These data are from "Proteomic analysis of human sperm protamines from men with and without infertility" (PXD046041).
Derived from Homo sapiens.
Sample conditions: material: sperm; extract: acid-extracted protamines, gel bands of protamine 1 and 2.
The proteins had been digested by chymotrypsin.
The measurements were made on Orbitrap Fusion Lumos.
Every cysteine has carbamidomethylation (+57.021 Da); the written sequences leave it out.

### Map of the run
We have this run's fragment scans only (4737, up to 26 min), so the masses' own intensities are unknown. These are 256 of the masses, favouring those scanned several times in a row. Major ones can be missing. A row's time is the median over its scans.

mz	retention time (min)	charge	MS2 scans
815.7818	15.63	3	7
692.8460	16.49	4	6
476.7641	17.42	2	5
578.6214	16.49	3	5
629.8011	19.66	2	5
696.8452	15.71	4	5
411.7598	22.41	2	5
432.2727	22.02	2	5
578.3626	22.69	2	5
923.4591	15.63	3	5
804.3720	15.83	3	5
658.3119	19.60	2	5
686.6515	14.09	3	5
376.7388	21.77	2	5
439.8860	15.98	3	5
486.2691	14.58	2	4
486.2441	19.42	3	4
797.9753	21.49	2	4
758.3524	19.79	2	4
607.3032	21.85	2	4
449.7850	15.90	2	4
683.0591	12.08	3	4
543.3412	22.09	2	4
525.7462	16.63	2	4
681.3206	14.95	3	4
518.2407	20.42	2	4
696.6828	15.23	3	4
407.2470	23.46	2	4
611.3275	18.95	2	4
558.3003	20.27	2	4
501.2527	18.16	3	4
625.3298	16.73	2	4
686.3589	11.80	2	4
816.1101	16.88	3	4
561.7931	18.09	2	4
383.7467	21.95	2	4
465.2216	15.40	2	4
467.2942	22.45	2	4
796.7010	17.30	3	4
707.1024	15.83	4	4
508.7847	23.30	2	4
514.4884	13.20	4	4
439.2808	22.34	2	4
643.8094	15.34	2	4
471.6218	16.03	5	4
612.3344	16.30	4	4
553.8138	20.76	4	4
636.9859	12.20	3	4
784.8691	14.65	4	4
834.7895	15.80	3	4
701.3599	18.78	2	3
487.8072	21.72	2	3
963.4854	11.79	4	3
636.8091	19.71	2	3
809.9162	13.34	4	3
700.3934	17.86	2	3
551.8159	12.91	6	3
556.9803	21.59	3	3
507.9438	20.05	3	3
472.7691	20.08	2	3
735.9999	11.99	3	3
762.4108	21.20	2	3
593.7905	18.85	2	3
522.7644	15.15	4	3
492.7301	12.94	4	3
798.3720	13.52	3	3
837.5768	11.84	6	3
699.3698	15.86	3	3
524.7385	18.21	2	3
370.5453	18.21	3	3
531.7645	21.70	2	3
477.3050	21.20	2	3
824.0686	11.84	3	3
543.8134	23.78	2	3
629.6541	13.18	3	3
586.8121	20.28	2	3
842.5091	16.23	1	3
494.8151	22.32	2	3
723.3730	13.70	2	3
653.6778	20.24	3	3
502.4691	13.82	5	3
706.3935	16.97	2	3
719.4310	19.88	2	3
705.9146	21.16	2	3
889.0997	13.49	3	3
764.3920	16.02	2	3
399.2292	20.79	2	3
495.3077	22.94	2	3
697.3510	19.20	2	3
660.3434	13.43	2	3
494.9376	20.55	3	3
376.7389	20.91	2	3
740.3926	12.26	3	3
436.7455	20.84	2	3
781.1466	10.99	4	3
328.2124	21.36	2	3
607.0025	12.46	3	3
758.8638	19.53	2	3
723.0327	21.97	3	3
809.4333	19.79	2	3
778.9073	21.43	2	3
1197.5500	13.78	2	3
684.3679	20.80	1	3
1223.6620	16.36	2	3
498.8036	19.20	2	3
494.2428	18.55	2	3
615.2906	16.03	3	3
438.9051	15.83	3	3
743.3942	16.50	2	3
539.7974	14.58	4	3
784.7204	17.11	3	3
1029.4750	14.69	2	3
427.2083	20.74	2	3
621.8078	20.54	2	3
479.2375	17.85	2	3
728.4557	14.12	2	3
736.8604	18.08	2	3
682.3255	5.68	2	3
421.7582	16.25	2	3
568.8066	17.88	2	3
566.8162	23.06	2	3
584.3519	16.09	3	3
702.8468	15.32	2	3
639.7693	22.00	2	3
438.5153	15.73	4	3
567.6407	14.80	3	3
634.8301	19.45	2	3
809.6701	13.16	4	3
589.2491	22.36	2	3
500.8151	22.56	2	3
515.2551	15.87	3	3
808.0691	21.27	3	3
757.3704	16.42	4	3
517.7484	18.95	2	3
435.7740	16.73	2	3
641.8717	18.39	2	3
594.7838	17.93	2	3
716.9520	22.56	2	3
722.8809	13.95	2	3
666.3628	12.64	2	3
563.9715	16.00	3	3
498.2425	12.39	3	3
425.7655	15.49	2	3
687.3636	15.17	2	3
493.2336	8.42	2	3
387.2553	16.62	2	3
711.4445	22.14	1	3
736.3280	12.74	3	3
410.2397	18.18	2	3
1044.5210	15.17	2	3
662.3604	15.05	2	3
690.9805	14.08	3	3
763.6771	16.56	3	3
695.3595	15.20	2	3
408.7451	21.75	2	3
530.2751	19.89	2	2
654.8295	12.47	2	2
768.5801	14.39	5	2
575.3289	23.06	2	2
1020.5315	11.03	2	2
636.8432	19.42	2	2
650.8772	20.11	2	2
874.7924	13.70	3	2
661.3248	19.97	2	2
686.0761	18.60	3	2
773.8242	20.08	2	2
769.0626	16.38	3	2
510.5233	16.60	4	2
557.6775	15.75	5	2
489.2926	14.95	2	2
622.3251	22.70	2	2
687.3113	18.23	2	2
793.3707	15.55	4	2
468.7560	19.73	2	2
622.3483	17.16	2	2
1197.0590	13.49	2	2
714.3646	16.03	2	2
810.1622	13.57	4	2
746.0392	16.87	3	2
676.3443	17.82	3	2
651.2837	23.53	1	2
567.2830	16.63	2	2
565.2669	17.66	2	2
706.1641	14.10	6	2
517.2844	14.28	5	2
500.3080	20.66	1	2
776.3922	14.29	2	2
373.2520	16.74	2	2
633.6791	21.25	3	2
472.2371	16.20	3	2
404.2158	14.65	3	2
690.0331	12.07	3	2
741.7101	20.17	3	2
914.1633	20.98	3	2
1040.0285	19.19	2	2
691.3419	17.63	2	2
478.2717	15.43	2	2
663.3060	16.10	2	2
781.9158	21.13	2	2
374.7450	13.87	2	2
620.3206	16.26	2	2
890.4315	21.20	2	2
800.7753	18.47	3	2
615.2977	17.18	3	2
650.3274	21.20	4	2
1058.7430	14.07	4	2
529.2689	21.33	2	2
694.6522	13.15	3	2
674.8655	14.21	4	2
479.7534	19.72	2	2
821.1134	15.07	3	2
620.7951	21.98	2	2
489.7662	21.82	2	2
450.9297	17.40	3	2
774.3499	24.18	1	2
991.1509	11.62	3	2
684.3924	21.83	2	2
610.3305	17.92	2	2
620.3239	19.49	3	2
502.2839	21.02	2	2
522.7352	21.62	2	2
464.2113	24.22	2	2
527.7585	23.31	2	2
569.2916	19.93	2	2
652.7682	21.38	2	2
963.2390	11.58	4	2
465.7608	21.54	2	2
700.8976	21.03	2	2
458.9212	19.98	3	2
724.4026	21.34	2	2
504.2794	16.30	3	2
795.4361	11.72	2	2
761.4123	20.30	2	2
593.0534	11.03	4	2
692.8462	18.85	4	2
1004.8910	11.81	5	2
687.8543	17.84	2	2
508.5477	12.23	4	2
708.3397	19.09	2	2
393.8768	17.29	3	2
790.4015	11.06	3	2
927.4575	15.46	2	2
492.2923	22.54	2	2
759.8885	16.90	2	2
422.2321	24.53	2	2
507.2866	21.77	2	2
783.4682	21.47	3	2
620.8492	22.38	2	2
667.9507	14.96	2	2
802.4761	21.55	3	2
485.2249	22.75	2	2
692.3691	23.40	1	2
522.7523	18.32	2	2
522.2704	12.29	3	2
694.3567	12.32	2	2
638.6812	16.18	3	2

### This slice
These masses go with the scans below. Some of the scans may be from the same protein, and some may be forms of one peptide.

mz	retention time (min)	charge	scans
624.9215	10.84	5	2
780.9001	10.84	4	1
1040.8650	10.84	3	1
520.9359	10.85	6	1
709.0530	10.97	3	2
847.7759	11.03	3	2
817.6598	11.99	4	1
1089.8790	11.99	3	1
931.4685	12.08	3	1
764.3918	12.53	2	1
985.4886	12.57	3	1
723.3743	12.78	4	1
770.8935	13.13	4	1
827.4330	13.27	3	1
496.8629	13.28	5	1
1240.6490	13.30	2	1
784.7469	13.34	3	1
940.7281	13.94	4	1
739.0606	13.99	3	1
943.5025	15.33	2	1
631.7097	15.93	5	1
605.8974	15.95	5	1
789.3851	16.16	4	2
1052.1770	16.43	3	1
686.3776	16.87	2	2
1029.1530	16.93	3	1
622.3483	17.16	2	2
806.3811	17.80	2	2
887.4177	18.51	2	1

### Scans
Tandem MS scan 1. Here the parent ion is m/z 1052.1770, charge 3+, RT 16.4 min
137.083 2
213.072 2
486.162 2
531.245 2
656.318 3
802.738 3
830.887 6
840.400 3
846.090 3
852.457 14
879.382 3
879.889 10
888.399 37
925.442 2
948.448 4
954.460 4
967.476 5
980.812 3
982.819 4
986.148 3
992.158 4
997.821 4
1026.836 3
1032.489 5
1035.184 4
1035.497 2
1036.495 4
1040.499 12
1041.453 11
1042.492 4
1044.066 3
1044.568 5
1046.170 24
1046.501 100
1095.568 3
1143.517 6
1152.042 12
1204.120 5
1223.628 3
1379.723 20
Potential peptides: {"QSSSTEERRLHYGEN(+0.98)GVQKDVSQRSIY": "90%"}
Annotation: 852.457 -> y7, 967.476 -> y8, 1095.568 -> y9, 1223.628 -> y10, 1379.723 -> y12, 531.245 -> b9^2, 656.318 -> b11^2, 830.887 -> b14^2, 888.399 -> b15^2, 1152.042 -> b20^2, 879.382 -> b15-18^2, 879.889 -> b15-17^2, 1143.517 -> b20-17^2, 1046.170 -> precursor-18^3, 1046.501 -> precursor-17^3

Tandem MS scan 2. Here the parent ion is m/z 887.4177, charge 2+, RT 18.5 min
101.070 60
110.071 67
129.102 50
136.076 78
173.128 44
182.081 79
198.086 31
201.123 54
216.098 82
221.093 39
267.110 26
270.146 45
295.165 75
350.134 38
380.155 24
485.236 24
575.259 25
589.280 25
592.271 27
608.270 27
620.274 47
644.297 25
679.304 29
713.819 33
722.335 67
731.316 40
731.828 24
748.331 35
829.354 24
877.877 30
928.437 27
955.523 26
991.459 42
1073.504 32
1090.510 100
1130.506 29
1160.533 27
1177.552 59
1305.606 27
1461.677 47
Potential peptides: {"YGENGVQKDVSQSSIY": "99%"}
Annotation: 182.081 -> y1, 295.165 -> y2, 221.093 -> b2, 350.134 -> b3, 620.274 -> b6, 748.331 -> b7, 991.459 -> b9, 1090.510 -> b10, 1177.552 -> b11, 589.280 -> b11^2, 1305.606 -> b12, 1073.504 -> b10-17, 1160.533 -> b11-17, 644.297 -> b12-18^2, 1461.677 -> b14-18, 731.828 -> b14-17^2, 592.271 -> a6, 173.128 -> int. SI-28, 198.086 -> int. SQ-18, 201.123 -> int. SI, 216.098 -> int. SQ, 101.070 -> imm Q, 136.076 -> imm Y

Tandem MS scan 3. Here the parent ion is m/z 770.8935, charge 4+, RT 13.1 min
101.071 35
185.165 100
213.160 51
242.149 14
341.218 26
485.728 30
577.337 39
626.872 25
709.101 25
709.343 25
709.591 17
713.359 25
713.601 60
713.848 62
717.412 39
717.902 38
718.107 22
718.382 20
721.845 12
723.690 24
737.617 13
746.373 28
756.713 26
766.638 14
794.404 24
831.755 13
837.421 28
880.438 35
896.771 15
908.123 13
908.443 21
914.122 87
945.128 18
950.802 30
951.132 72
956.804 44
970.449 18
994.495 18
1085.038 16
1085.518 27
Potential peptides: {"VLQTEELVANKQQRETKN(+0.98)SHQNKGHY": "40%", "VLQTEELVAN(+0.98)KQQRETKNSHQNKGHY": "20%", "VLQTEELVANKQQ(+0.98)RETKNSHQNKGHY": "10%", "VLQTEELVANKQ(+0.98)QRETKNSHQNKGHY": "10%", "anything else": "20%"}
These differ only in where the modification sits.
Annotation, assuming the first: 970.449 -> y8, 485.728 -> y8^2, 1085.038 -> y18^2, 723.690 -> y18^3, 756.713 -> y19^3, 794.404 -> y20^3, 837.421 -> y21^3, 880.438 -> y22^3, 914.122 -> y23^3, 956.804 -> y24^3, 994.495 -> y25^3, 213.160 -> b2, 341.218 -> b3, 185.165 -> a2, 766.638 -> precursor-17^4, 242.149 -> int. LQ, 101.071 -> imm Q

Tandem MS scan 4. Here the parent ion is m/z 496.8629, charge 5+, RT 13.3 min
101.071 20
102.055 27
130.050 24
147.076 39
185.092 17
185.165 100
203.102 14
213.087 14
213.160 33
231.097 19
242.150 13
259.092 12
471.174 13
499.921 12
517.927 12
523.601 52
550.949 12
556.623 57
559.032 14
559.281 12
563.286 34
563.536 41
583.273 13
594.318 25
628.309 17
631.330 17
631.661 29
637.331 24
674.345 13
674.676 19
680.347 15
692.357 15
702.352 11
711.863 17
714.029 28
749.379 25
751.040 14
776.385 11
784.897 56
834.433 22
Potential peptides: {"VLQTEELVANKQQRETKNSHQ": "99%"}
Annotation: 147.076 -> y1, 628.309 -> y10^2, 692.357 -> y11^2, 749.379 -> y12^2, 499.921 -> y12^3, 784.897 -> y13^2, 523.601 -> y13^3, 834.433 -> y14^2, 556.623 -> y14^3, 594.318 -> y15^3, 637.331 -> y16^3, 680.347 -> y17^3, 714.029 -> y18^3, 213.160 -> b2, 130.050 -> y1-17, 776.385 -> y13-17^2, 185.165 -> a2, 203.102 -> int. TE-28, 213.087 -> int. TE-18, 231.097 -> int. TE, 242.150 -> int. LQ, 259.092 -> int. EE, 101.071 -> imm Q, 102.055 -> imm E

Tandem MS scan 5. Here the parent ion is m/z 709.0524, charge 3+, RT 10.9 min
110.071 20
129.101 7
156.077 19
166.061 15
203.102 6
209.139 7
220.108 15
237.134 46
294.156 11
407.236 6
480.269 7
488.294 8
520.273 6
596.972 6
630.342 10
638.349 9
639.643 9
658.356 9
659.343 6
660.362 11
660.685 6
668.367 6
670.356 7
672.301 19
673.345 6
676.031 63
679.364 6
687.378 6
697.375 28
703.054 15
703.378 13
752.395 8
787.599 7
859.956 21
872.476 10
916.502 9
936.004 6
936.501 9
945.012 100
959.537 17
Potential peptides: {"VHGLSKEQTSVSGAQKGRKQ": "90%"}
Annotation: 488.294 -> y4, 959.537 -> y9, 480.269 -> y9^2, 752.395 -> y14^2, 859.956 -> y16^2, 916.502 -> y17^2, 945.012 -> y18^2, 630.342 -> y18^3, 676.031 -> y19^3, 237.134 -> b2, 294.156 -> b3, 407.236 -> b4, 679.364 -> y13-17^2, 936.004 -> y18-18^2, 936.501 -> y18-17^2, 209.139 -> a2, 703.054 -> precursor-18^3, 703.378 -> precursor-17^3, 110.071 -> imm H

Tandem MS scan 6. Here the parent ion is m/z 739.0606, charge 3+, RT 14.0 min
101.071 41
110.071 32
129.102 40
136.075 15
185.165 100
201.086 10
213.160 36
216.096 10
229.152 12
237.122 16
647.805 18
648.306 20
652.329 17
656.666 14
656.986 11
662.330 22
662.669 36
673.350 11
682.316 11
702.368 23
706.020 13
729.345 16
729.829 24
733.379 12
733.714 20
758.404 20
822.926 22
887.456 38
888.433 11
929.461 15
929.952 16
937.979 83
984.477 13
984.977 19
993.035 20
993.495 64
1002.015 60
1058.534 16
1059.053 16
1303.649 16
Potential peptides: {"VLQTEELVANKQQRETKNS": "90%"}
Annotation: 1303.649 -> y11, 652.329 -> y11^2, 758.404 -> y13^2, 822.926 -> y14^2, 887.456 -> y15^2, 937.979 -> y16^2, 1002.015 -> y17^2, 1058.534 -> y18^2, 213.160 -> b2, 929.461 -> y16-17^2, 993.495 -> y17-17^2, 185.165 -> a2, 733.379 -> precursor-17^3, 101.071 -> imm Q, 733.714 -> precursor-17^3 iso1

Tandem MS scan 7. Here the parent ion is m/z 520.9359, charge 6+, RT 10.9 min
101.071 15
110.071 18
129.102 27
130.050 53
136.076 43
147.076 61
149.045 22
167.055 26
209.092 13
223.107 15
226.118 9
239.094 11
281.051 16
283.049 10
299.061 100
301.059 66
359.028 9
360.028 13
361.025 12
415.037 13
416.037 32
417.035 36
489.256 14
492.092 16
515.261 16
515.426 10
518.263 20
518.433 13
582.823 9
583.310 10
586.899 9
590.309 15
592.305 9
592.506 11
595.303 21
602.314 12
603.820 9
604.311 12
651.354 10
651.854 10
Potential peptides: {"NKNQHQTKNLNQDQQHGRKANKISYQ": "60%", "anything else": "40%"}
Annotation: 147.076 -> y1, 582.823 -> y10^2, 651.354 -> y11^2, 603.820 -> b10^2, 130.050 -> y1-17, 226.118 -> b2-17, 595.303 -> b10-17^2, 101.071 -> imm Q, 110.071 -> imm H, 136.076 -> imm Y, 651.854 -> y11^2 iso1

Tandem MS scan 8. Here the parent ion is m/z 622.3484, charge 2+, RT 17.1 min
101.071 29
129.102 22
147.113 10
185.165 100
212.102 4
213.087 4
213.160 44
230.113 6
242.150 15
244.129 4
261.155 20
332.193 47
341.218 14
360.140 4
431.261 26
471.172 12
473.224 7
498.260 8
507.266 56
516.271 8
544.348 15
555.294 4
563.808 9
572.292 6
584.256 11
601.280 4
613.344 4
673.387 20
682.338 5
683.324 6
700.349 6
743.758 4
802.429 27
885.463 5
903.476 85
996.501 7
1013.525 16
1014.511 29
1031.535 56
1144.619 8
Potential peptides: {"VLQTEELVANK": "99%"}
Annotation: 147.113 -> y1, 261.155 -> y2, 332.193 -> y3, 431.261 -> y4, 544.348 -> y5, 673.387 -> y6, 802.429 -> y7, 903.476 -> y8, 1031.535 -> y9, 516.271 -> y9^2, 1144.619 -> y10, 213.160 -> b2, 341.218 -> b3, 700.349 -> b6, 129.102 -> y1-18, 244.129 -> y2-17, 885.463 -> y8-18, 1013.525 -> y9-18, 1014.511 -> y9-17, 507.266 -> y9-18^2, 563.808 -> y10-18^2, 682.338 -> b6-18, 683.324 -> b6-17, 185.165 -> a2, 613.344 -> precursor-18^2, 212.102 -> int. QT-18, 230.113 -> int. QT, 242.150 -> int. LQ, 360.140 -> int. TEE, 473.224 -> int. TEEL, 101.071 -> imm Q

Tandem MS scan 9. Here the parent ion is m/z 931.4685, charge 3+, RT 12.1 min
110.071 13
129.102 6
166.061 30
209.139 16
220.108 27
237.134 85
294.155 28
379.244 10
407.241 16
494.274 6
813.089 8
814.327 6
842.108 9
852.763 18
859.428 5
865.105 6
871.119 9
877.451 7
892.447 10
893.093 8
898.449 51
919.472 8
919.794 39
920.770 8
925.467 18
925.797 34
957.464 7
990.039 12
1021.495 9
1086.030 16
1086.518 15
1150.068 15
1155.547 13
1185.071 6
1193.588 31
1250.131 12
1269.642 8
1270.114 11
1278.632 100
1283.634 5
Potential peptides: {"VHGLSKEQTSVSGAQKGRKQGGSQ(+0.98)SSY": "45%", "VHGLSKEQTSVSGAQKGRKQ(+0.98)GGSQSSY": "35%", "anything else": "20%"}
These differ only in where the modification sits.
Annotation, assuming the first: 814.327 -> y8, 1155.547 -> y11, 1283.634 -> y12, 957.464 -> y19^2, 1021.495 -> y20^2, 1086.030 -> y21^2, 1150.068 -> y22^2, 1193.588 -> y23^2, 1250.131 -> y24^2, 1278.632 -> y25^2, 852.763 -> y25^3, 237.134 -> b2, 294.155 -> b3, 407.241 -> b4, 494.274 -> b5, 990.039 -> b19^2, 898.449 -> y18-17^2, 1185.071 -> y23-17^2, 1269.642 -> y25-18^2, 1270.114 -> y25-17^2, 209.139 -> a2, 379.244 -> a4, 925.467 -> precursor-18^3, 925.797 -> precursor-17^3, 110.071 -> imm H

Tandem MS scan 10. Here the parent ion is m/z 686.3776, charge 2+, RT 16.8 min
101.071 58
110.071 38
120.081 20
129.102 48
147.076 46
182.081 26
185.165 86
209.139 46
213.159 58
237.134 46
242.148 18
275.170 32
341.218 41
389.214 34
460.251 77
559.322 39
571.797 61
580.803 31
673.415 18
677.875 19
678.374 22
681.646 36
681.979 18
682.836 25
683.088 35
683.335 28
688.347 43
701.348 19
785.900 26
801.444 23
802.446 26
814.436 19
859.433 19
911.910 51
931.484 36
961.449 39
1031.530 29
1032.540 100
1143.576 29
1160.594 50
Against scan 8, this peptide measures about 128.06 Da heavier. The peaks in common include scan 8's b2 and b3. Shifted by that mass: scan 8's y1 to 275.170 (y2 here), y2 to 389.214 (y3 here), y3 to 460.251 (y4 here), y4 to 559.322 (y5 here), y6 to 801.444 (y7 here).
Potential peptides: {"VLQTEELVANKQ": "99%"}
Annotation: 147.076 -> y1, 275.170 -> y2, 389.214 -> y3, 460.251 -> y4, 559.322 -> y5, 801.444 -> y7, 1031.530 -> y9, 213.159 -> b2, 341.218 -> b3, 185.165 -> a2, 101.071 -> imm Q

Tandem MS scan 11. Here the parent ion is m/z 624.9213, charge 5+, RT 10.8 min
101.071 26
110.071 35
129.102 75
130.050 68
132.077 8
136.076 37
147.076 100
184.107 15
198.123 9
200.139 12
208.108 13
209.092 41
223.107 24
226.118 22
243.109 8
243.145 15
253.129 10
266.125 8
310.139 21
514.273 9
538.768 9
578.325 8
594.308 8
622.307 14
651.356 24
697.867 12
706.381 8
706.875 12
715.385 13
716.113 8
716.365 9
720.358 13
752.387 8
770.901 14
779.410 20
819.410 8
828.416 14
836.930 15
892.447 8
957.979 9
Potential peptides: {"NKNQHQTKNLNQDQQHGRKANKISYQ": "90%"}
Annotation: 147.076 -> y1, 310.139 -> y2, 752.387 -> y6, 651.356 -> y11^2, 715.385 -> y12^2, 779.410 -> y13^2, 836.930 -> y14^2, 957.979 -> y16^2, 243.145 -> b2, 622.307 -> b5, 208.108 -> b5^3, 828.416 -> b21^3, 130.050 -> y1-17, 706.381 -> y12-18^2, 706.875 -> y12-17^2, 770.901 -> y13-17^2, 892.447 -> y15-17^2, 226.118 -> b2-17, 538.768 -> b9-17^2, 594.308 -> a5, 200.139 -> int. KA, 243.109 -> int. NQ, 266.125 -> int. QH, 101.071 -> imm Q, 110.071 -> imm H, 136.076 -> imm Y

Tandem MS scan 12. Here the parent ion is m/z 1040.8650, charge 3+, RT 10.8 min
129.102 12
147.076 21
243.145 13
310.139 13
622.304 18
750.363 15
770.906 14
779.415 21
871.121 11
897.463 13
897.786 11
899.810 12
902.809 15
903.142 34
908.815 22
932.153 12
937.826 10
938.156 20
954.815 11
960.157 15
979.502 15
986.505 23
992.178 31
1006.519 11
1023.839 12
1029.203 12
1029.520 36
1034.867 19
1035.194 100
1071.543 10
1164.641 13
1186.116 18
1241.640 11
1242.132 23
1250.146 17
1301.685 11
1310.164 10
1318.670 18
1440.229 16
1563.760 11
Same neutral mass as scan 11, in a different charge state and at about the same time. Shared peaks include scan 11's b2, b5, y1, y2 and y13^2.
Potential peptides: {"NKNQHQTKNLNQDQQHGRKANKISYQ": "90%"}
Annotation: 147.076 -> y1, 310.139 -> y2, 1164.641 -> y10, 779.415 -> y13^2, 1071.543 -> y18^2, 1186.116 -> y20^2, 1250.146 -> y21^2, 1318.670 -> y22^2, 960.157 -> y24^3, 243.145 -> b2, 622.304 -> b5, 750.363 -> b6, 979.502 -> b8, 1563.760 -> b13, 770.906 -> y13-17^2, 1241.640 -> y21-17^2, 1310.164 -> y22-17^2, 1034.867 -> precursor-18^3, 1035.194 -> precursor-17^3, 1242.132 -> y21-17^2 iso1

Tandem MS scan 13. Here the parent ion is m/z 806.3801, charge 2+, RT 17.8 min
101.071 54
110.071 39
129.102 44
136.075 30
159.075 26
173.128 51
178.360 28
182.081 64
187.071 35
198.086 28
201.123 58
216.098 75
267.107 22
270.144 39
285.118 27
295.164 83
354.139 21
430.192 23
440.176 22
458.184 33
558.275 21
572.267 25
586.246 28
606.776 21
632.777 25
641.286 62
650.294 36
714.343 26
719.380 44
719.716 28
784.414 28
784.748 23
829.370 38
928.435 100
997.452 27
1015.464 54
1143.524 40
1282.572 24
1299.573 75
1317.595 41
Relative to scan 2, this peptide measures about 162.08 Da lighter. The peaks in common include scan 2's y1 and y2. Moved by the same mass: scan 2's b7 to 586.246 (b6 here), b9 to 829.370 (b8 here), b10 to 928.435 (b9 here), b11 to 1015.464 (b10 here), b12 to 1143.524 (b11 here).
Potential peptides: {"GEN(+0.98)GVQKDVSQSSIY": "95%"}
Annotation: 182.081 -> y1, 295.164 -> y2, 187.071 -> b2, 458.184 -> b5, 586.246 -> b6, 714.343 -> b7, 829.370 -> b8, 928.435 -> b9, 1015.464 -> b10, 1143.524 -> b11, 572.267 -> b11^2, 1317.595 -> b13, 440.176 -> b5-18, 997.452 -> b10-18, 606.776 -> b12-18^2, 1299.573 -> b13-18, 650.294 -> b13-18^2, 159.075 -> a2, 430.192 -> a5, 173.128 -> int. SI-28, 198.086 -> int. SQ-18, 201.123 -> int. SI, 216.098 -> int. SQ, 101.071 -> imm Q, 136.075 -> imm Y

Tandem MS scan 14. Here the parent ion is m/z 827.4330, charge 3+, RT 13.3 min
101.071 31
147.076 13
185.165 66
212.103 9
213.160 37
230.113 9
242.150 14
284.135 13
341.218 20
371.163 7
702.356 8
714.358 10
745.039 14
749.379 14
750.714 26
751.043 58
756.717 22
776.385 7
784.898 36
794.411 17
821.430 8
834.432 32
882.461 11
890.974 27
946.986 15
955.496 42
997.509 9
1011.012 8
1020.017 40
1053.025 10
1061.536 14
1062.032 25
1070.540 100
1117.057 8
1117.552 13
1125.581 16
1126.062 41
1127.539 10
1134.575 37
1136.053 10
Same neutral mass as scan 4, at another charge and at about the same time. Recurring here: that scan's b2, y1, y12^2, y13^2 and y14^2.
Potential peptides: {"VLQTEELVANKQQRETKNSHQ": "99%"}
Annotation: 147.076 -> y1, 284.135 -> y2, 371.163 -> y3, 714.358 -> y6, 749.379 -> y12^2, 784.898 -> y13^2, 834.432 -> y14^2, 890.974 -> y15^2, 955.496 -> y16^2, 1020.017 -> y17^2, 1070.540 -> y18^2, 1134.575 -> y19^2, 756.717 -> y19^3, 794.411 -> y20^3, 213.160 -> b2, 341.218 -> b3, 776.385 -> y13-17^2, 882.461 -> y15-17^2, 946.986 -> y16-17^2, 1011.012 -> y17-18^2, 1061.536 -> y18-18^2, 1062.032 -> y18-17^2, 1126.062 -> y19-17^2, 185.165 -> a2, 821.430 -> precursor-18^3, 212.103 -> int. QT-18, 230.113 -> int. QT, 242.150 -> int. LQ, 101.071 -> imm Q

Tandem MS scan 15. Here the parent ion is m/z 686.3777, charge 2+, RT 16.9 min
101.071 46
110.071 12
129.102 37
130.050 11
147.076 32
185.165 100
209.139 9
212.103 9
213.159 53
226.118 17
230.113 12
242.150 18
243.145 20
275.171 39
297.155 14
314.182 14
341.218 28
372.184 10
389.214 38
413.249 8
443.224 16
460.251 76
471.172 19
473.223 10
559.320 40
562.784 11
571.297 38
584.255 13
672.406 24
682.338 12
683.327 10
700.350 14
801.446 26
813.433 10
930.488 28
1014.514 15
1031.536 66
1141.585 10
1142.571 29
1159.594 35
The same precursor as scan 10 and at about the same time. Shared peaks include scan 10's b3, y1, y2, y3, y4, y5, y7 and y9.
Potential peptides: {"VLQTEELVANKQ": "99%"}
Annotation: 147.076 -> y1, 275.171 -> y2, 389.214 -> y3, 460.251 -> y4, 559.320 -> y5, 672.406 -> y6, 801.446 -> y7, 930.488 -> y8, 1031.536 -> y9, 1159.594 -> y10, 213.159 -> b2, 341.218 -> b3, 700.350 -> b6, 813.433 -> b7, 130.050 -> y1-17, 372.184 -> y3-17, 443.224 -> y4-17, 1014.514 -> y9-17, 1141.585 -> y10-18, 1142.571 -> y10-17, 571.297 -> y10-18^2, 682.338 -> b6-18, 683.327 -> b6-17, 185.165 -> a2, 212.103 -> int. QT-18, 230.113 -> int. QT, 242.150 -> int. LQ, 243.145 -> int. NK, 314.182 -> int. ANK, 413.249 -> int. VANK, 473.223 -> int. TEEL, 101.071 -> imm Q

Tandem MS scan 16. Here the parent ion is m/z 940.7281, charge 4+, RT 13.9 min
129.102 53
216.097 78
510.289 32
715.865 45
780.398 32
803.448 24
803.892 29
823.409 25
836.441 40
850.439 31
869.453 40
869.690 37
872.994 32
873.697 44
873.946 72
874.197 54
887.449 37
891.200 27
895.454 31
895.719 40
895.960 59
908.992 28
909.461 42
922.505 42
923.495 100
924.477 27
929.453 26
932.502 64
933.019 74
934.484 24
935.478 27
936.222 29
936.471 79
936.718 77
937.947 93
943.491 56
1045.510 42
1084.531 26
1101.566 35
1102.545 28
Potential peptides: {"SQTEEKAQGKSQKQITIPSQEQEHSQKAN(+0.98)KISY": "30%", "SQTEEKAQGKSQKQITIPSQEQ(+0.98)EHSQKANKISY": "10%", "SQTEEKAQGKSQKQITIPSQ(+0.98)EQEHSQKANKISY": "10%", "SQTEEKAQGKSQKQITIPSQEQEHSQ(+0.98)KANKISY": "10%", "anything else": "40%"}
These differ only in where the modification sits.
Annotation, assuming the first: 510.289 -> y4, 937.947 -> y16^2, 1101.566 -> y19^2, 934.484 -> y24^3, 216.097 -> b2, 715.865 -> b13^2, 836.441 -> b15^2, 943.491 -> b17^2, 935.478 -> y8-17, 936.222 -> precursor-18^4, 936.471 -> precursor-17^4, 936.718 -> precursor-17^4 iso1

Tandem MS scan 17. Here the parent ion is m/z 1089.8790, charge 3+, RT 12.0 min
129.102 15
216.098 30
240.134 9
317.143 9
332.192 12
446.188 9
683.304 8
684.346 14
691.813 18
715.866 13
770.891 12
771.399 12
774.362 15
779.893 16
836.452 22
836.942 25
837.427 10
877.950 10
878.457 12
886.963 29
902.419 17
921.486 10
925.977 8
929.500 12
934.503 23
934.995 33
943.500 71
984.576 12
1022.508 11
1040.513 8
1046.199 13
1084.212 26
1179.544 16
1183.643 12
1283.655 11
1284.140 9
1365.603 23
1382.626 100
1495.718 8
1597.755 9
Potential peptides: {"SQTEEKAQGKSQKQITIPSQEQEHSQKAN": "90%"}
Annotation: 332.192 -> y3, 684.346 -> y6, 1382.626 -> y12, 691.813 -> y12^2, 1495.718 -> y13, 216.098 -> b2, 317.143 -> b3, 446.188 -> b4, 774.362 -> b7, 902.419 -> b8, 715.866 -> b13^2, 779.893 -> b14^2, 886.963 -> b16^2, 943.500 -> b17^2, 1365.603 -> y12-17, 683.304 -> y12-17^2, 770.891 -> b14-18^2, 877.950 -> b16-18^2, 878.457 -> b16-17^2, 934.503 -> b17-18^2, 934.995 -> b17-17^2, 1283.655 -> b23-18^2, 1284.140 -> b23-17^2, 1084.212 -> precursor-17^3, 771.399 -> b14-18^2 iso1

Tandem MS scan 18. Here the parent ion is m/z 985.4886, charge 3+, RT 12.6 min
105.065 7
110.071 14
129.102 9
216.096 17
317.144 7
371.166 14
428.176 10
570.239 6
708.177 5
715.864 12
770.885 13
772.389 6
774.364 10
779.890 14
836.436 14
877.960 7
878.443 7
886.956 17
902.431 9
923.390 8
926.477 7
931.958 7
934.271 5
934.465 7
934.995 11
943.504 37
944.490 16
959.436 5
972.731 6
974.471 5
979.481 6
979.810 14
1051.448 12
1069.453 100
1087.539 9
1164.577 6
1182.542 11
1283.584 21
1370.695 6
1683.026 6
Compared with scan 17, this peptide measures about 313.17 Da lighter. The peaks in common include scan 17's b2, b3, b7, b8, b13^2, b14^2, b16^2 and b17^2. Shifted by that mass: that scan's y6 to 371.166 (y3 here), y12 to 1069.453 (y9 here), y13 to 1182.542 (y10 here).
Potential peptides: {"SQTEEKAQGKSQKQITIPSQEQEHSQ": "90%"}
Annotation: 371.166 -> y3, 1069.453 -> y9, 1182.542 -> y10, 1283.584 -> y11, 934.465 -> y16^2, 216.096 -> b2, 317.144 -> b3, 774.364 -> b7, 902.431 -> b8, 959.436 -> b9, 1087.539 -> b10, 715.864 -> b13^2, 779.890 -> b14^2, 836.436 -> b15^2, 886.956 -> b16^2, 943.504 -> b17^2, 1051.448 -> y9-18, 428.176 -> b4-18, 770.885 -> b14-18^2, 877.960 -> b16-18^2, 878.443 -> b16-17^2, 934.995 -> b17-17^2, 979.481 -> precursor-18^3, 979.810 -> precursor-17^3, 110.071 -> imm H

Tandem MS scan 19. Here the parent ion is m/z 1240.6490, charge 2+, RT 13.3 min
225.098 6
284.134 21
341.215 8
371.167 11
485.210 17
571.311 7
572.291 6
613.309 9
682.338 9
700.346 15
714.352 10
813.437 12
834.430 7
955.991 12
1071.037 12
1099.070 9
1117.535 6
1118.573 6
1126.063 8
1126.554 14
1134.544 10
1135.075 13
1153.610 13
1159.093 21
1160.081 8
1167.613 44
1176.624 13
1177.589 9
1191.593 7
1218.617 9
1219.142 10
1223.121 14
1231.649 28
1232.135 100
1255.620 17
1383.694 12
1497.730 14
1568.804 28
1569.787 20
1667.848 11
The same neutral mass as scan 14, in a different charge state and at about the same time. Recurring here: scan 14's b3, y2, y3, y6 and y14^2.
Potential peptides: {"VLQTEELVANKQQRETKNSHQ": "99%"}
Annotation: 284.134 -> y2, 371.167 -> y3, 485.210 -> y4, 613.309 -> y5, 714.352 -> y6, 1255.620 -> y10, 1383.694 -> y11, 1497.730 -> y12, 1568.804 -> y13, 1667.848 -> y14, 834.430 -> y14^2, 341.215 -> b3, 571.311 -> b5, 700.346 -> b6, 813.437 -> b7, 1099.070 -> b19^2, 1167.613 -> b20^2, 1126.063 -> y19-17^2, 682.338 -> b6-18, 1159.093 -> b20-17^2, 1231.649 -> precursor-18^2, 1232.135 -> precursor-17^2, 225.098 -> int. SH

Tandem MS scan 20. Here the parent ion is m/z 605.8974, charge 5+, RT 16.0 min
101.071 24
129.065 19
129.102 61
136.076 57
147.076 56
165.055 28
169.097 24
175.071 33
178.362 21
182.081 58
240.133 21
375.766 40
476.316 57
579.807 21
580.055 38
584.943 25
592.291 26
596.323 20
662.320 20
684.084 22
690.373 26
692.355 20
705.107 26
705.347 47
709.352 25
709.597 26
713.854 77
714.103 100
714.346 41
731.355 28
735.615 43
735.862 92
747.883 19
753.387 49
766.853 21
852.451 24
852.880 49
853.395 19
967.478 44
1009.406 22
Potential peptides: {"SSSTEERRLHYGENGVQKDVSQRSIY": "90%"}
Annotation: 182.081 -> y1, 753.387 -> y6, 852.451 -> y7, 967.478 -> y8, 690.373 -> y12^2, 175.071 -> b2, 592.291 -> b10^2, 766.853 -> b13^2, 147.076 -> a2, 101.071 -> imm Q, 136.076 -> imm Y

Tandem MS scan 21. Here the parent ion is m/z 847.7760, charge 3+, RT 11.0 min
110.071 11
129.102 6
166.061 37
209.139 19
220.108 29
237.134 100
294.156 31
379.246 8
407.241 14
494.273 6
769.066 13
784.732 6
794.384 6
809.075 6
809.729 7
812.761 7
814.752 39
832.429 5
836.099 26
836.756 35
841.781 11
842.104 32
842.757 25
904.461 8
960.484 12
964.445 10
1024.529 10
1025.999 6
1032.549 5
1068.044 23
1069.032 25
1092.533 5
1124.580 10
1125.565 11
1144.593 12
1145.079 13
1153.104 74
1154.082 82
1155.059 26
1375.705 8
Against scan 5, the neutral mass is about 416.17 Da heavier. Shared peaks include that scan's b2, b3 and b4. Moved by the same mass, divided by the ion's charge: that scan's y4 to 904.461 (y9 here), y9 to 1375.705 (y14 here), y14^2 to 960.484 (y19^2 here), y16^2 to 1068.044 (y21^2 here), y17^2 to 1124.580 (y22^2 here).
Potential peptides: {"VHGLSKEQTSVSGAQKGRKQGGSQS": "90%"}
Annotation: 904.461 -> y9, 1032.549 -> y10, 1375.705 -> y14, 960.484 -> y19^2, 1024.529 -> y20^2, 1068.044 -> y21^2, 1124.580 -> y22^2, 1153.104 -> y23^2, 769.066 -> y23^3, 814.752 -> y24^3, 237.134 -> b2, 294.156 -> b3, 407.241 -> b4, 494.273 -> b5, 1144.593 -> y23-17^2, 209.139 -> a2, 379.246 -> a4, 841.781 -> precursor-18^3, 842.104 -> precursor-17^3, 110.071 -> imm H

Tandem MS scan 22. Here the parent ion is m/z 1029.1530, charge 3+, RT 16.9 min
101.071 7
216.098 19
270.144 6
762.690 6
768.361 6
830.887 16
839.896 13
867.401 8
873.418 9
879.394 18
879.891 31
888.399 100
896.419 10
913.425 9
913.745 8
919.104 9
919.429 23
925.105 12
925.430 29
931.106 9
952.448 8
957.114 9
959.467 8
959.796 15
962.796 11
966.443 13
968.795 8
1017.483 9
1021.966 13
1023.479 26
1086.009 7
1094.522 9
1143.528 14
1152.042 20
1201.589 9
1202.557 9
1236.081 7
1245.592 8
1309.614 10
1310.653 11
Potential peptides: {"QSSSTEERRLHYGEN(+0.98)GVQKDVSQSSIY": "90%"}
Annotation: 1310.653 -> y12, 216.098 -> b2, 830.887 -> b14^2, 888.399 -> b15^2, 966.443 -> b17^2, 1094.522 -> b19^2, 1152.042 -> b20^2, 879.394 -> b15-18^2, 879.891 -> b15-17^2, 1021.966 -> b18-17^2, 1086.009 -> b19-17^2, 1143.528 -> b20-17^2, 1236.081 -> b22-18^2, 101.071 -> a1, 1023.479 -> precursor-17^3

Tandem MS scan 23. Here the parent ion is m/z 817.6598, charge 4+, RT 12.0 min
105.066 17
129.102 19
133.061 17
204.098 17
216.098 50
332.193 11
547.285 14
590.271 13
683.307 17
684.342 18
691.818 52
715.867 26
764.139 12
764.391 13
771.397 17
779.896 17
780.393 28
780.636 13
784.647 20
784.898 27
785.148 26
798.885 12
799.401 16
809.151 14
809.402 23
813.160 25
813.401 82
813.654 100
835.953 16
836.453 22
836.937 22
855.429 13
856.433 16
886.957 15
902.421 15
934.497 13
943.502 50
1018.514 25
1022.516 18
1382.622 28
Same neutral mass as scan 17, at another charge and at about the same time. Shared peaks include that scan's b13^2, b14^2, b16^2, b17^2, y3, y6, y12 and y12^2.
Potential peptides: {"SQTEEKAQGKSQKQITIPSQEQEHSQKAN": "90%"}
Annotation: 133.061 -> y1, 204.098 -> y2, 332.193 -> y3, 547.285 -> y5, 684.342 -> y6, 1382.622 -> y12, 691.818 -> y12^2, 798.885 -> y14^2, 855.429 -> y15^2, 216.098 -> b2, 902.421 -> b8, 715.867 -> b13^2, 779.896 -> b14^2, 886.957 -> b16^2, 943.502 -> b17^2, 683.307 -> y12-17^2, 934.497 -> b17-18^2, 813.160 -> precursor-18^4, 780.393 -> b14^2 iso1

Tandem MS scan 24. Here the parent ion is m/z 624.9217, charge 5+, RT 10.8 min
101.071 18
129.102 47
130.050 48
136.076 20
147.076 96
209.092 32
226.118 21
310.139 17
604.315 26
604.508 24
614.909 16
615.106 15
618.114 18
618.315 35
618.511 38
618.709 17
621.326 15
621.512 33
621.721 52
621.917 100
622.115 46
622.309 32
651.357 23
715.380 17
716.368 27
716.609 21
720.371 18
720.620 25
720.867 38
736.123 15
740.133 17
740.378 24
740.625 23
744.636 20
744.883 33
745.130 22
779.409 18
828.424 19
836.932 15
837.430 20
The same neutral mass as scan 12, in a different charge state and at about the same time. Shared peaks include scan 12's b5, y1, y2 and y13^2.
Potential peptides: {"NKNQHQTKNLNQDQQHGRKANKISYQ": "90%"}
Annotation: 147.076 -> y1, 310.139 -> y2, 651.357 -> y11^2, 715.380 -> y12^2, 779.409 -> y13^2, 836.932 -> y14^2, 622.309 -> b5, 828.424 -> b21^3, 130.050 -> y1-17, 226.118 -> b2-17, 716.368 -> b12-17^2, 621.326 -> precursor-18^5, 621.512 -> precursor-17^5, 101.071 -> imm Q, 136.076 -> imm Y, 837.430 -> y14^2 iso1

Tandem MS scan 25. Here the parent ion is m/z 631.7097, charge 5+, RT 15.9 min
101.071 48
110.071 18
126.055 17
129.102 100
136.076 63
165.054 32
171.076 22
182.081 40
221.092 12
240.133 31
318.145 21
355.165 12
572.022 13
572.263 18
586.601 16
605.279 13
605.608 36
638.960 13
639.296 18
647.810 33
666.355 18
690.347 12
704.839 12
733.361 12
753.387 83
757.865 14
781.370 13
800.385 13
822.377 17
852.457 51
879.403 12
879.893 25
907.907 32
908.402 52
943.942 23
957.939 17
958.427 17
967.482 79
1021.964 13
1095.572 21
Potential peptides: {"QSSSTEERRLHYGEN(+0.98)GVQKDVSQRSIY": "50%", "QSSSTEERRLHYGENGVQ(+0.98)KDVSQRSIY": "5%", "anything else": "45%"}
These differ only in where the modification sits.
Annotation, assuming the first: 182.081 -> y1, 666.355 -> y5, 753.387 -> y6, 852.457 -> y7, 967.482 -> y8, 1095.572 -> y9, 647.810 -> b11-17^2, 822.377 -> b14-17^2, 879.893 -> b15-17^2, 907.907 -> b16-18^2, 908.402 -> b16-17^2, 957.939 -> b17-17^2, 1021.964 -> b18-17^2, 101.071 -> a1, 221.092 -> int. YG, 110.071 -> imm H, 136.076 -> imm Y

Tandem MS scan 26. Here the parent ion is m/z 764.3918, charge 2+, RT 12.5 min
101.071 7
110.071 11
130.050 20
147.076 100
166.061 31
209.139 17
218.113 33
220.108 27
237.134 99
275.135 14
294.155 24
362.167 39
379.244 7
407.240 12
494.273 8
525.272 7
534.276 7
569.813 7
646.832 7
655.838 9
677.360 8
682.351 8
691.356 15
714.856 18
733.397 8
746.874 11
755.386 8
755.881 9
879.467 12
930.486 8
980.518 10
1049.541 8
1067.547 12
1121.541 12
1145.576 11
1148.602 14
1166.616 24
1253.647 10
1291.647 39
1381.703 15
Against scan 5, the neutral mass is about 597.37 Da lighter. Shared peaks include scan 5's b2, b3 and b4. Moved by the same mass: that scan's y9 to 362.167 (y4 here).
Potential peptides: {"VHGLSKEQTSVSGAQ": "99%"}
Annotation: 147.076 -> y1, 218.113 -> y2, 275.135 -> y3, 362.167 -> y4, 1121.541 -> y11, 1291.647 -> y13, 714.856 -> y14^2, 237.134 -> b2, 294.155 -> b3, 407.240 -> b4, 494.273 -> b5, 879.467 -> b8, 980.518 -> b9, 1067.547 -> b10, 534.276 -> b10^2, 1166.616 -> b11, 1253.647 -> b12, 655.838 -> b13^2, 1381.703 -> b14, 691.356 -> b14^2, 130.050 -> y1-17, 733.397 -> b7-18, 1049.541 -> b10-18, 525.272 -> b10-18^2, 1148.602 -> b11-18, 646.832 -> b13-18^2, 682.351 -> b14-18^2, 209.139 -> a2, 379.244 -> a4, 755.386 -> precursor-18^2, 755.881 -> precursor-17^2, 101.071 -> imm Q, 110.071 -> imm H

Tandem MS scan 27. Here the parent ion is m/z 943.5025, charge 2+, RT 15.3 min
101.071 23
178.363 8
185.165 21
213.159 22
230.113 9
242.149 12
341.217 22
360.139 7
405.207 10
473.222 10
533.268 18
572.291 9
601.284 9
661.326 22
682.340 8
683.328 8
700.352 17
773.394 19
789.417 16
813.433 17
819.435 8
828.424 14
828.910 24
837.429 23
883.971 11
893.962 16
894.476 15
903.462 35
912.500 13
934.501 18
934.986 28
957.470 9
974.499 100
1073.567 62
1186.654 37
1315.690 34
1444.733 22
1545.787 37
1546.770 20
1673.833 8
Compared with scan 6, the neutral mass is about 329.17 Da lighter. Recurring here: scan 6's b2. Moved by the same mass, divided by the ion's charge: that scan's y11 to 974.499 (y8 here), y16^2 to 773.394 (y13^2 here), y17^2 to 837.429 (y14^2 here), y18^2 to 893.962 (y15^2 here).
Potential peptides: {"VLQTEELVANKQQRET": "99%"}
Annotation: 405.207 -> y3, 533.268 -> y4, 661.326 -> y5, 789.417 -> y6, 903.462 -> y7, 974.499 -> y8, 1073.567 -> y9, 1186.654 -> y10, 1315.690 -> y11, 1444.733 -> y12, 1545.787 -> y13, 773.394 -> y13^2, 1673.833 -> y14, 837.429 -> y14^2, 893.962 -> y15^2, 213.159 -> b2, 341.217 -> b3, 700.352 -> b6, 813.433 -> b7, 912.500 -> b8, 883.971 -> b15^2, 957.470 -> y8-17, 828.424 -> y14-18^2, 828.910 -> y14-17^2, 682.340 -> b6-18, 683.328 -> b6-17, 185.165 -> a2, 934.501 -> precursor-18^2, 934.986 -> precursor-17^2, 230.113 -> int. QT, 242.149 -> int. LQ, 360.139 -> int. TEE, 473.222 -> int. TEEL, 101.071 -> imm Q

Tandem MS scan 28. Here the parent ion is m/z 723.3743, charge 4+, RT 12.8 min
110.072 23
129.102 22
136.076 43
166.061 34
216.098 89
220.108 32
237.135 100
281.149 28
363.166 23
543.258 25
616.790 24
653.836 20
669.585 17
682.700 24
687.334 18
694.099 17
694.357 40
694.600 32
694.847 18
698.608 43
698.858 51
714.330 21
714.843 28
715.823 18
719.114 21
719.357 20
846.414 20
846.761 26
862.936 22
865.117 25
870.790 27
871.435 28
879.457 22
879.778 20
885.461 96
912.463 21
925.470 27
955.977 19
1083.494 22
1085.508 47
Compared with scan 5, the neutral mass is about 765.33 Da heavier. The peaks in common include that scan's b2. Shifted by that mass, divided by the ion's charge: that scan's y9^2 to 862.936 (y17^2 here), y18^3 to 885.461 (y26^3 here).
Potential peptides: {"VHGLSKEQTSVSGAQKGRKQGGSQSSYV": "60%", "anything else": "40%"}
Annotation: 281.149 -> y2, 862.936 -> y17^2, 912.463 -> y18^2, 955.977 -> y19^2, 885.461 -> y26^3, 698.608 -> y27^4, 237.135 -> b2, 879.457 -> b8, 870.790 -> b26^3, 719.114 -> precursor-17^4, 216.098 -> int. SGA, 110.072 -> imm H, 136.076 -> imm Y, 698.858 -> y27^4 iso1

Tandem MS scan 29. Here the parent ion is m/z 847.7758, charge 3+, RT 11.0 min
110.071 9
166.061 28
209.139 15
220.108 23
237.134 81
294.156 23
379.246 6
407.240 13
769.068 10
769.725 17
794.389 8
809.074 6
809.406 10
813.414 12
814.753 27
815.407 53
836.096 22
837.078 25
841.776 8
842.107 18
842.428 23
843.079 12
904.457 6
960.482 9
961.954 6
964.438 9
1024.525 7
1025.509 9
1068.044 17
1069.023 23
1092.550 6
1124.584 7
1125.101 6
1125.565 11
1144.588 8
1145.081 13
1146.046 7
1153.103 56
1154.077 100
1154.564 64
The same precursor as scan 21 and at about the same time. The peaks in common include scan 21's y9, y19^2, y20^2, y21^2, y22^2, y23^2, y23^3 and y24^3.
Potential peptides: {"VHGLSKEQTSVSGAQKGRKQGGSQS": "90%"}
Annotation: 904.457 -> y9, 960.482 -> y19^2, 1024.525 -> y20^2, 1068.044 -> y21^2, 1124.584 -> y22^2, 1153.103 -> y23^2, 769.068 -> y23^3, 814.753 -> y24^3, 237.134 -> b2, 294.156 -> b3, 407.240 -> b4, 1144.588 -> y23-17^2, 209.139 -> a2, 379.246 -> a4, 841.776 -> precursor-18^3, 842.107 -> precursor-17^3, 110.071 -> imm H, 1145.081 -> y23-17^2 iso1

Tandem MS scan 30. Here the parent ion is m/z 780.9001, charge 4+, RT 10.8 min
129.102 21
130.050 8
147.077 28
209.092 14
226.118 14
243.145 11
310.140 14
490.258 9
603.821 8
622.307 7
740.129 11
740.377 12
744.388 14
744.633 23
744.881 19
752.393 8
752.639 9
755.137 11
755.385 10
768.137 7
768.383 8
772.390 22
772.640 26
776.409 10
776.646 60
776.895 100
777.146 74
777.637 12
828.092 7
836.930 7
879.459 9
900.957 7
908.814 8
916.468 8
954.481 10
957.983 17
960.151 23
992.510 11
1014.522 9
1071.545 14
The same neutral mass as scan 24, in a different charge state and at about the same time. Shared peaks include scan 24's b5, y1, y2 and y14^2.
Potential peptides: {"NKNQHQTKNLNQDQQHGRKANKISYQ": "90%"}
Annotation: 147.077 -> y1, 310.140 -> y2, 752.393 -> y6, 836.930 -> y14^2, 900.957 -> y15^2, 957.983 -> y16^2, 1014.522 -> y17^2, 1071.545 -> y18^2, 879.459 -> y22^3, 960.151 -> y24^3, 243.145 -> b2, 622.307 -> b5, 490.258 -> b8^2, 603.821 -> b10^2, 908.814 -> b23^3, 130.050 -> y1-17, 226.118 -> b2-17, 776.646 -> precursor-17^4, 776.895 -> precursor-17^4 iso1, 777.146 -> precursor-17^4 iso2

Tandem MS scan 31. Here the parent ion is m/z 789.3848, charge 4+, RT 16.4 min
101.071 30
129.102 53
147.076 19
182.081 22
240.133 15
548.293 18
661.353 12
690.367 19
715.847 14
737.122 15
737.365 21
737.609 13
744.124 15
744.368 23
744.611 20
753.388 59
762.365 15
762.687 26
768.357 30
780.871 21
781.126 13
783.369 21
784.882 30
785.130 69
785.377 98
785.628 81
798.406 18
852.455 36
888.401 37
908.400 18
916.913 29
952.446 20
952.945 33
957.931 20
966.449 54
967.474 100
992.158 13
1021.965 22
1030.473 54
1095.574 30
The same neutral mass as scan 1, in a different charge state and at about the same time. The peaks in common include scan 1's b15^2, y7, y8 and y9.
Potential peptides: {"QSSSTEERRLHYGEN(+0.98)GVQKDVSQRSIY": "75%", "anything else": "25%"}
Annotation: 182.081 -> y1, 753.388 -> y6, 852.455 -> y7, 967.474 -> y8, 1095.574 -> y9, 548.293 -> y9^2, 690.367 -> y12^2, 888.401 -> b15^2, 916.913 -> b16^2, 966.449 -> b17^2, 1030.473 -> b18^2, 768.357 -> b20^3, 908.400 -> b16-17^2, 957.931 -> b17-17^2, 1021.965 -> b18-17^2, 101.071 -> a1, 784.882 -> precursor-18^4, 785.130 -> precursor-17^4, 785.377 -> precursor-17^4 iso1, 785.628 -> precursor-17^4 iso2

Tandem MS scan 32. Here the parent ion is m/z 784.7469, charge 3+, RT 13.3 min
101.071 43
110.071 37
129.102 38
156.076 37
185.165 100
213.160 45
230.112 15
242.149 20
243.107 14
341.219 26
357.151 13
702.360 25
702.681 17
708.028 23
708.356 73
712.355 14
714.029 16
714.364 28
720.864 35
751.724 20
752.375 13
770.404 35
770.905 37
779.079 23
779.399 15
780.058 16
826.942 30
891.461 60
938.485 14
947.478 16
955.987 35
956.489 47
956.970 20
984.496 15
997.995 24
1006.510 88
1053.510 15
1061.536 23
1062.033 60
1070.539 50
Relative to scan 14, the neutral mass is about 128.06 Da lighter. Recurring here: that scan's b2 and b3. Shifted by that mass, divided by the ion's charge: scan 14's y2 to 156.076 (y1 here), y3 to 243.107 (y2 here), y13^2 to 720.864 (y12^2 here), y14^2 to 770.404 (y13^2 here), y15^2 to 826.942 (y14^2 here).
Potential peptides: {"VLQTEELVANKQQRETKNSH": "99%"}
Annotation: 156.076 -> y1, 243.107 -> y2, 357.151 -> y3, 720.864 -> y12^2, 770.404 -> y13^2, 826.942 -> y14^2, 891.461 -> y15^2, 955.987 -> y16^2, 1006.510 -> y17^2, 1070.539 -> y18^2, 714.029 -> y18^3, 751.724 -> y19^3, 213.160 -> b2, 341.219 -> b3, 712.355 -> y12-17^2, 947.478 -> y16-17^2, 997.995 -> y17-17^2, 1061.536 -> y18-18^2, 1062.033 -> y18-17^2, 185.165 -> a2, 779.079 -> precursor-17^3, 230.112 -> int. QT, 242.149 -> int. LQ, 101.071 -> imm Q, 110.071 -> imm H, 714.364 -> y18^3 iso1, 770.905 -> y13^2 iso1, 956.489 -> y16^2 iso1

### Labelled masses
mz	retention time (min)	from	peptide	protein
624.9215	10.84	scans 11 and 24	NKNQHQTKNLNQDQQHGRKANKISYQ	SEMG1
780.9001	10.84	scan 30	NKNQHQTKNLNQDQQHGRKANKISYQ	SEMG1
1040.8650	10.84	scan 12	NKNQHQTKNLNQDQQHGRKANKISYQ	SEMG1
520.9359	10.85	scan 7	NKNQHQTKNLNQDQQHGRKANKISYQ (uncertain)	SEMG1, if the peptide is right
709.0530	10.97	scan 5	VHGLSKEQTSVSGAQKGRKQ	SEMG1
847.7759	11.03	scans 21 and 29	VHGLSKEQTSVSGAQKGRKQGGSQS	SEMG1
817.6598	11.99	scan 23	SQTEEKAQGKSQKQITIPSQEQEHSQKAN	SEMG1
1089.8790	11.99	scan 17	SQTEEKAQGKSQKQITIPSQEQEHSQKAN	SEMG1
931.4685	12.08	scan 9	VHGLSKEQTSVSGAQKGRKQGGSQ(+0.98)SSY (site uncertain)	SEMG1
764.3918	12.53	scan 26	VHGLSKEQTSVSGAQ	SEMG1
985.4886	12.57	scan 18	SQTEEKAQGKSQKQITIPSQEQEHSQ	SEMG1
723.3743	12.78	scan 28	VHGLSKEQTSVSGAQKGRKQGGSQSSYV (uncertain)	SEMG1, if the peptide is right
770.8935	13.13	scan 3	VLQTEELVANKQQRETKN(+0.98)SHQNKGHY (site uncertain)	SEMG1
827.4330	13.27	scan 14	VLQTEELVANKQQRETKNSHQ	SEMG1
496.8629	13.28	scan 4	VLQTEELVANKQQRETKNSHQ	SEMG1
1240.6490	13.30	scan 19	VLQTEELVANKQQRETKNSHQ	SEMG1
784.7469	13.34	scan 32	VLQTEELVANKQQRETKNSH	SEMG1
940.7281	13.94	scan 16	SQTEEKAQGKSQKQITIPSQEQEHSQKAN(+0.98)KISY (only a guess)	SEMG1, if the peptide is right
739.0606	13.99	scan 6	VLQTEELVANKQQRETKNS	SEMG1
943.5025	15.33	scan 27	VLQTEELVANKQQRET	SEMG1
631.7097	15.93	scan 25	QSSSTEERRLHYGEN(+0.98)GVQKDVSQRSIY (only a guess)	SEMG1, if the peptide is right
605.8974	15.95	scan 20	SSSTEERRLHYGENGVQKDVSQRSIY	SEMG1
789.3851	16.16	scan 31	QSSSTEERRLHYGEN(+0.98)GVQKDVSQRSIY (uncertain)	SEMG1, if the peptide is right
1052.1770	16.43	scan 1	QSSSTEERRLHYGEN(+0.98)GVQKDVSQRSIY	SEMG1
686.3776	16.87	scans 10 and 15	VLQTEELVANKQ	SEMG1
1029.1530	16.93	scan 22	QSSSTEERRLHYGEN(+0.98)GVQKDVSQSSIY	SEMG1
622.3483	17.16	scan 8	VLQTEELVANK	SEMG1
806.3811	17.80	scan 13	GEN(+0.98)GVQKDVSQSSIY	SEMG1
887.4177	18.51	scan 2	YGENGVQKDVSQSSIY	SEMG1

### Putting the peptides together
- Scans 1, 2, 3, 4, 5, 6, 8, 9, 10, 11, 12, 13, 14, 15, 17, 18, 19, 20, 21, 22, 23, 24, 26, 27, 29, 30 and 32: 19 peptides of Semenogelin-1 (SEMG1, P04279). These scans cover residues 168-220, 264-344 and 349-375 of its 462 residues. Scans 7, 16, 25, 28 and 31 may belong here too.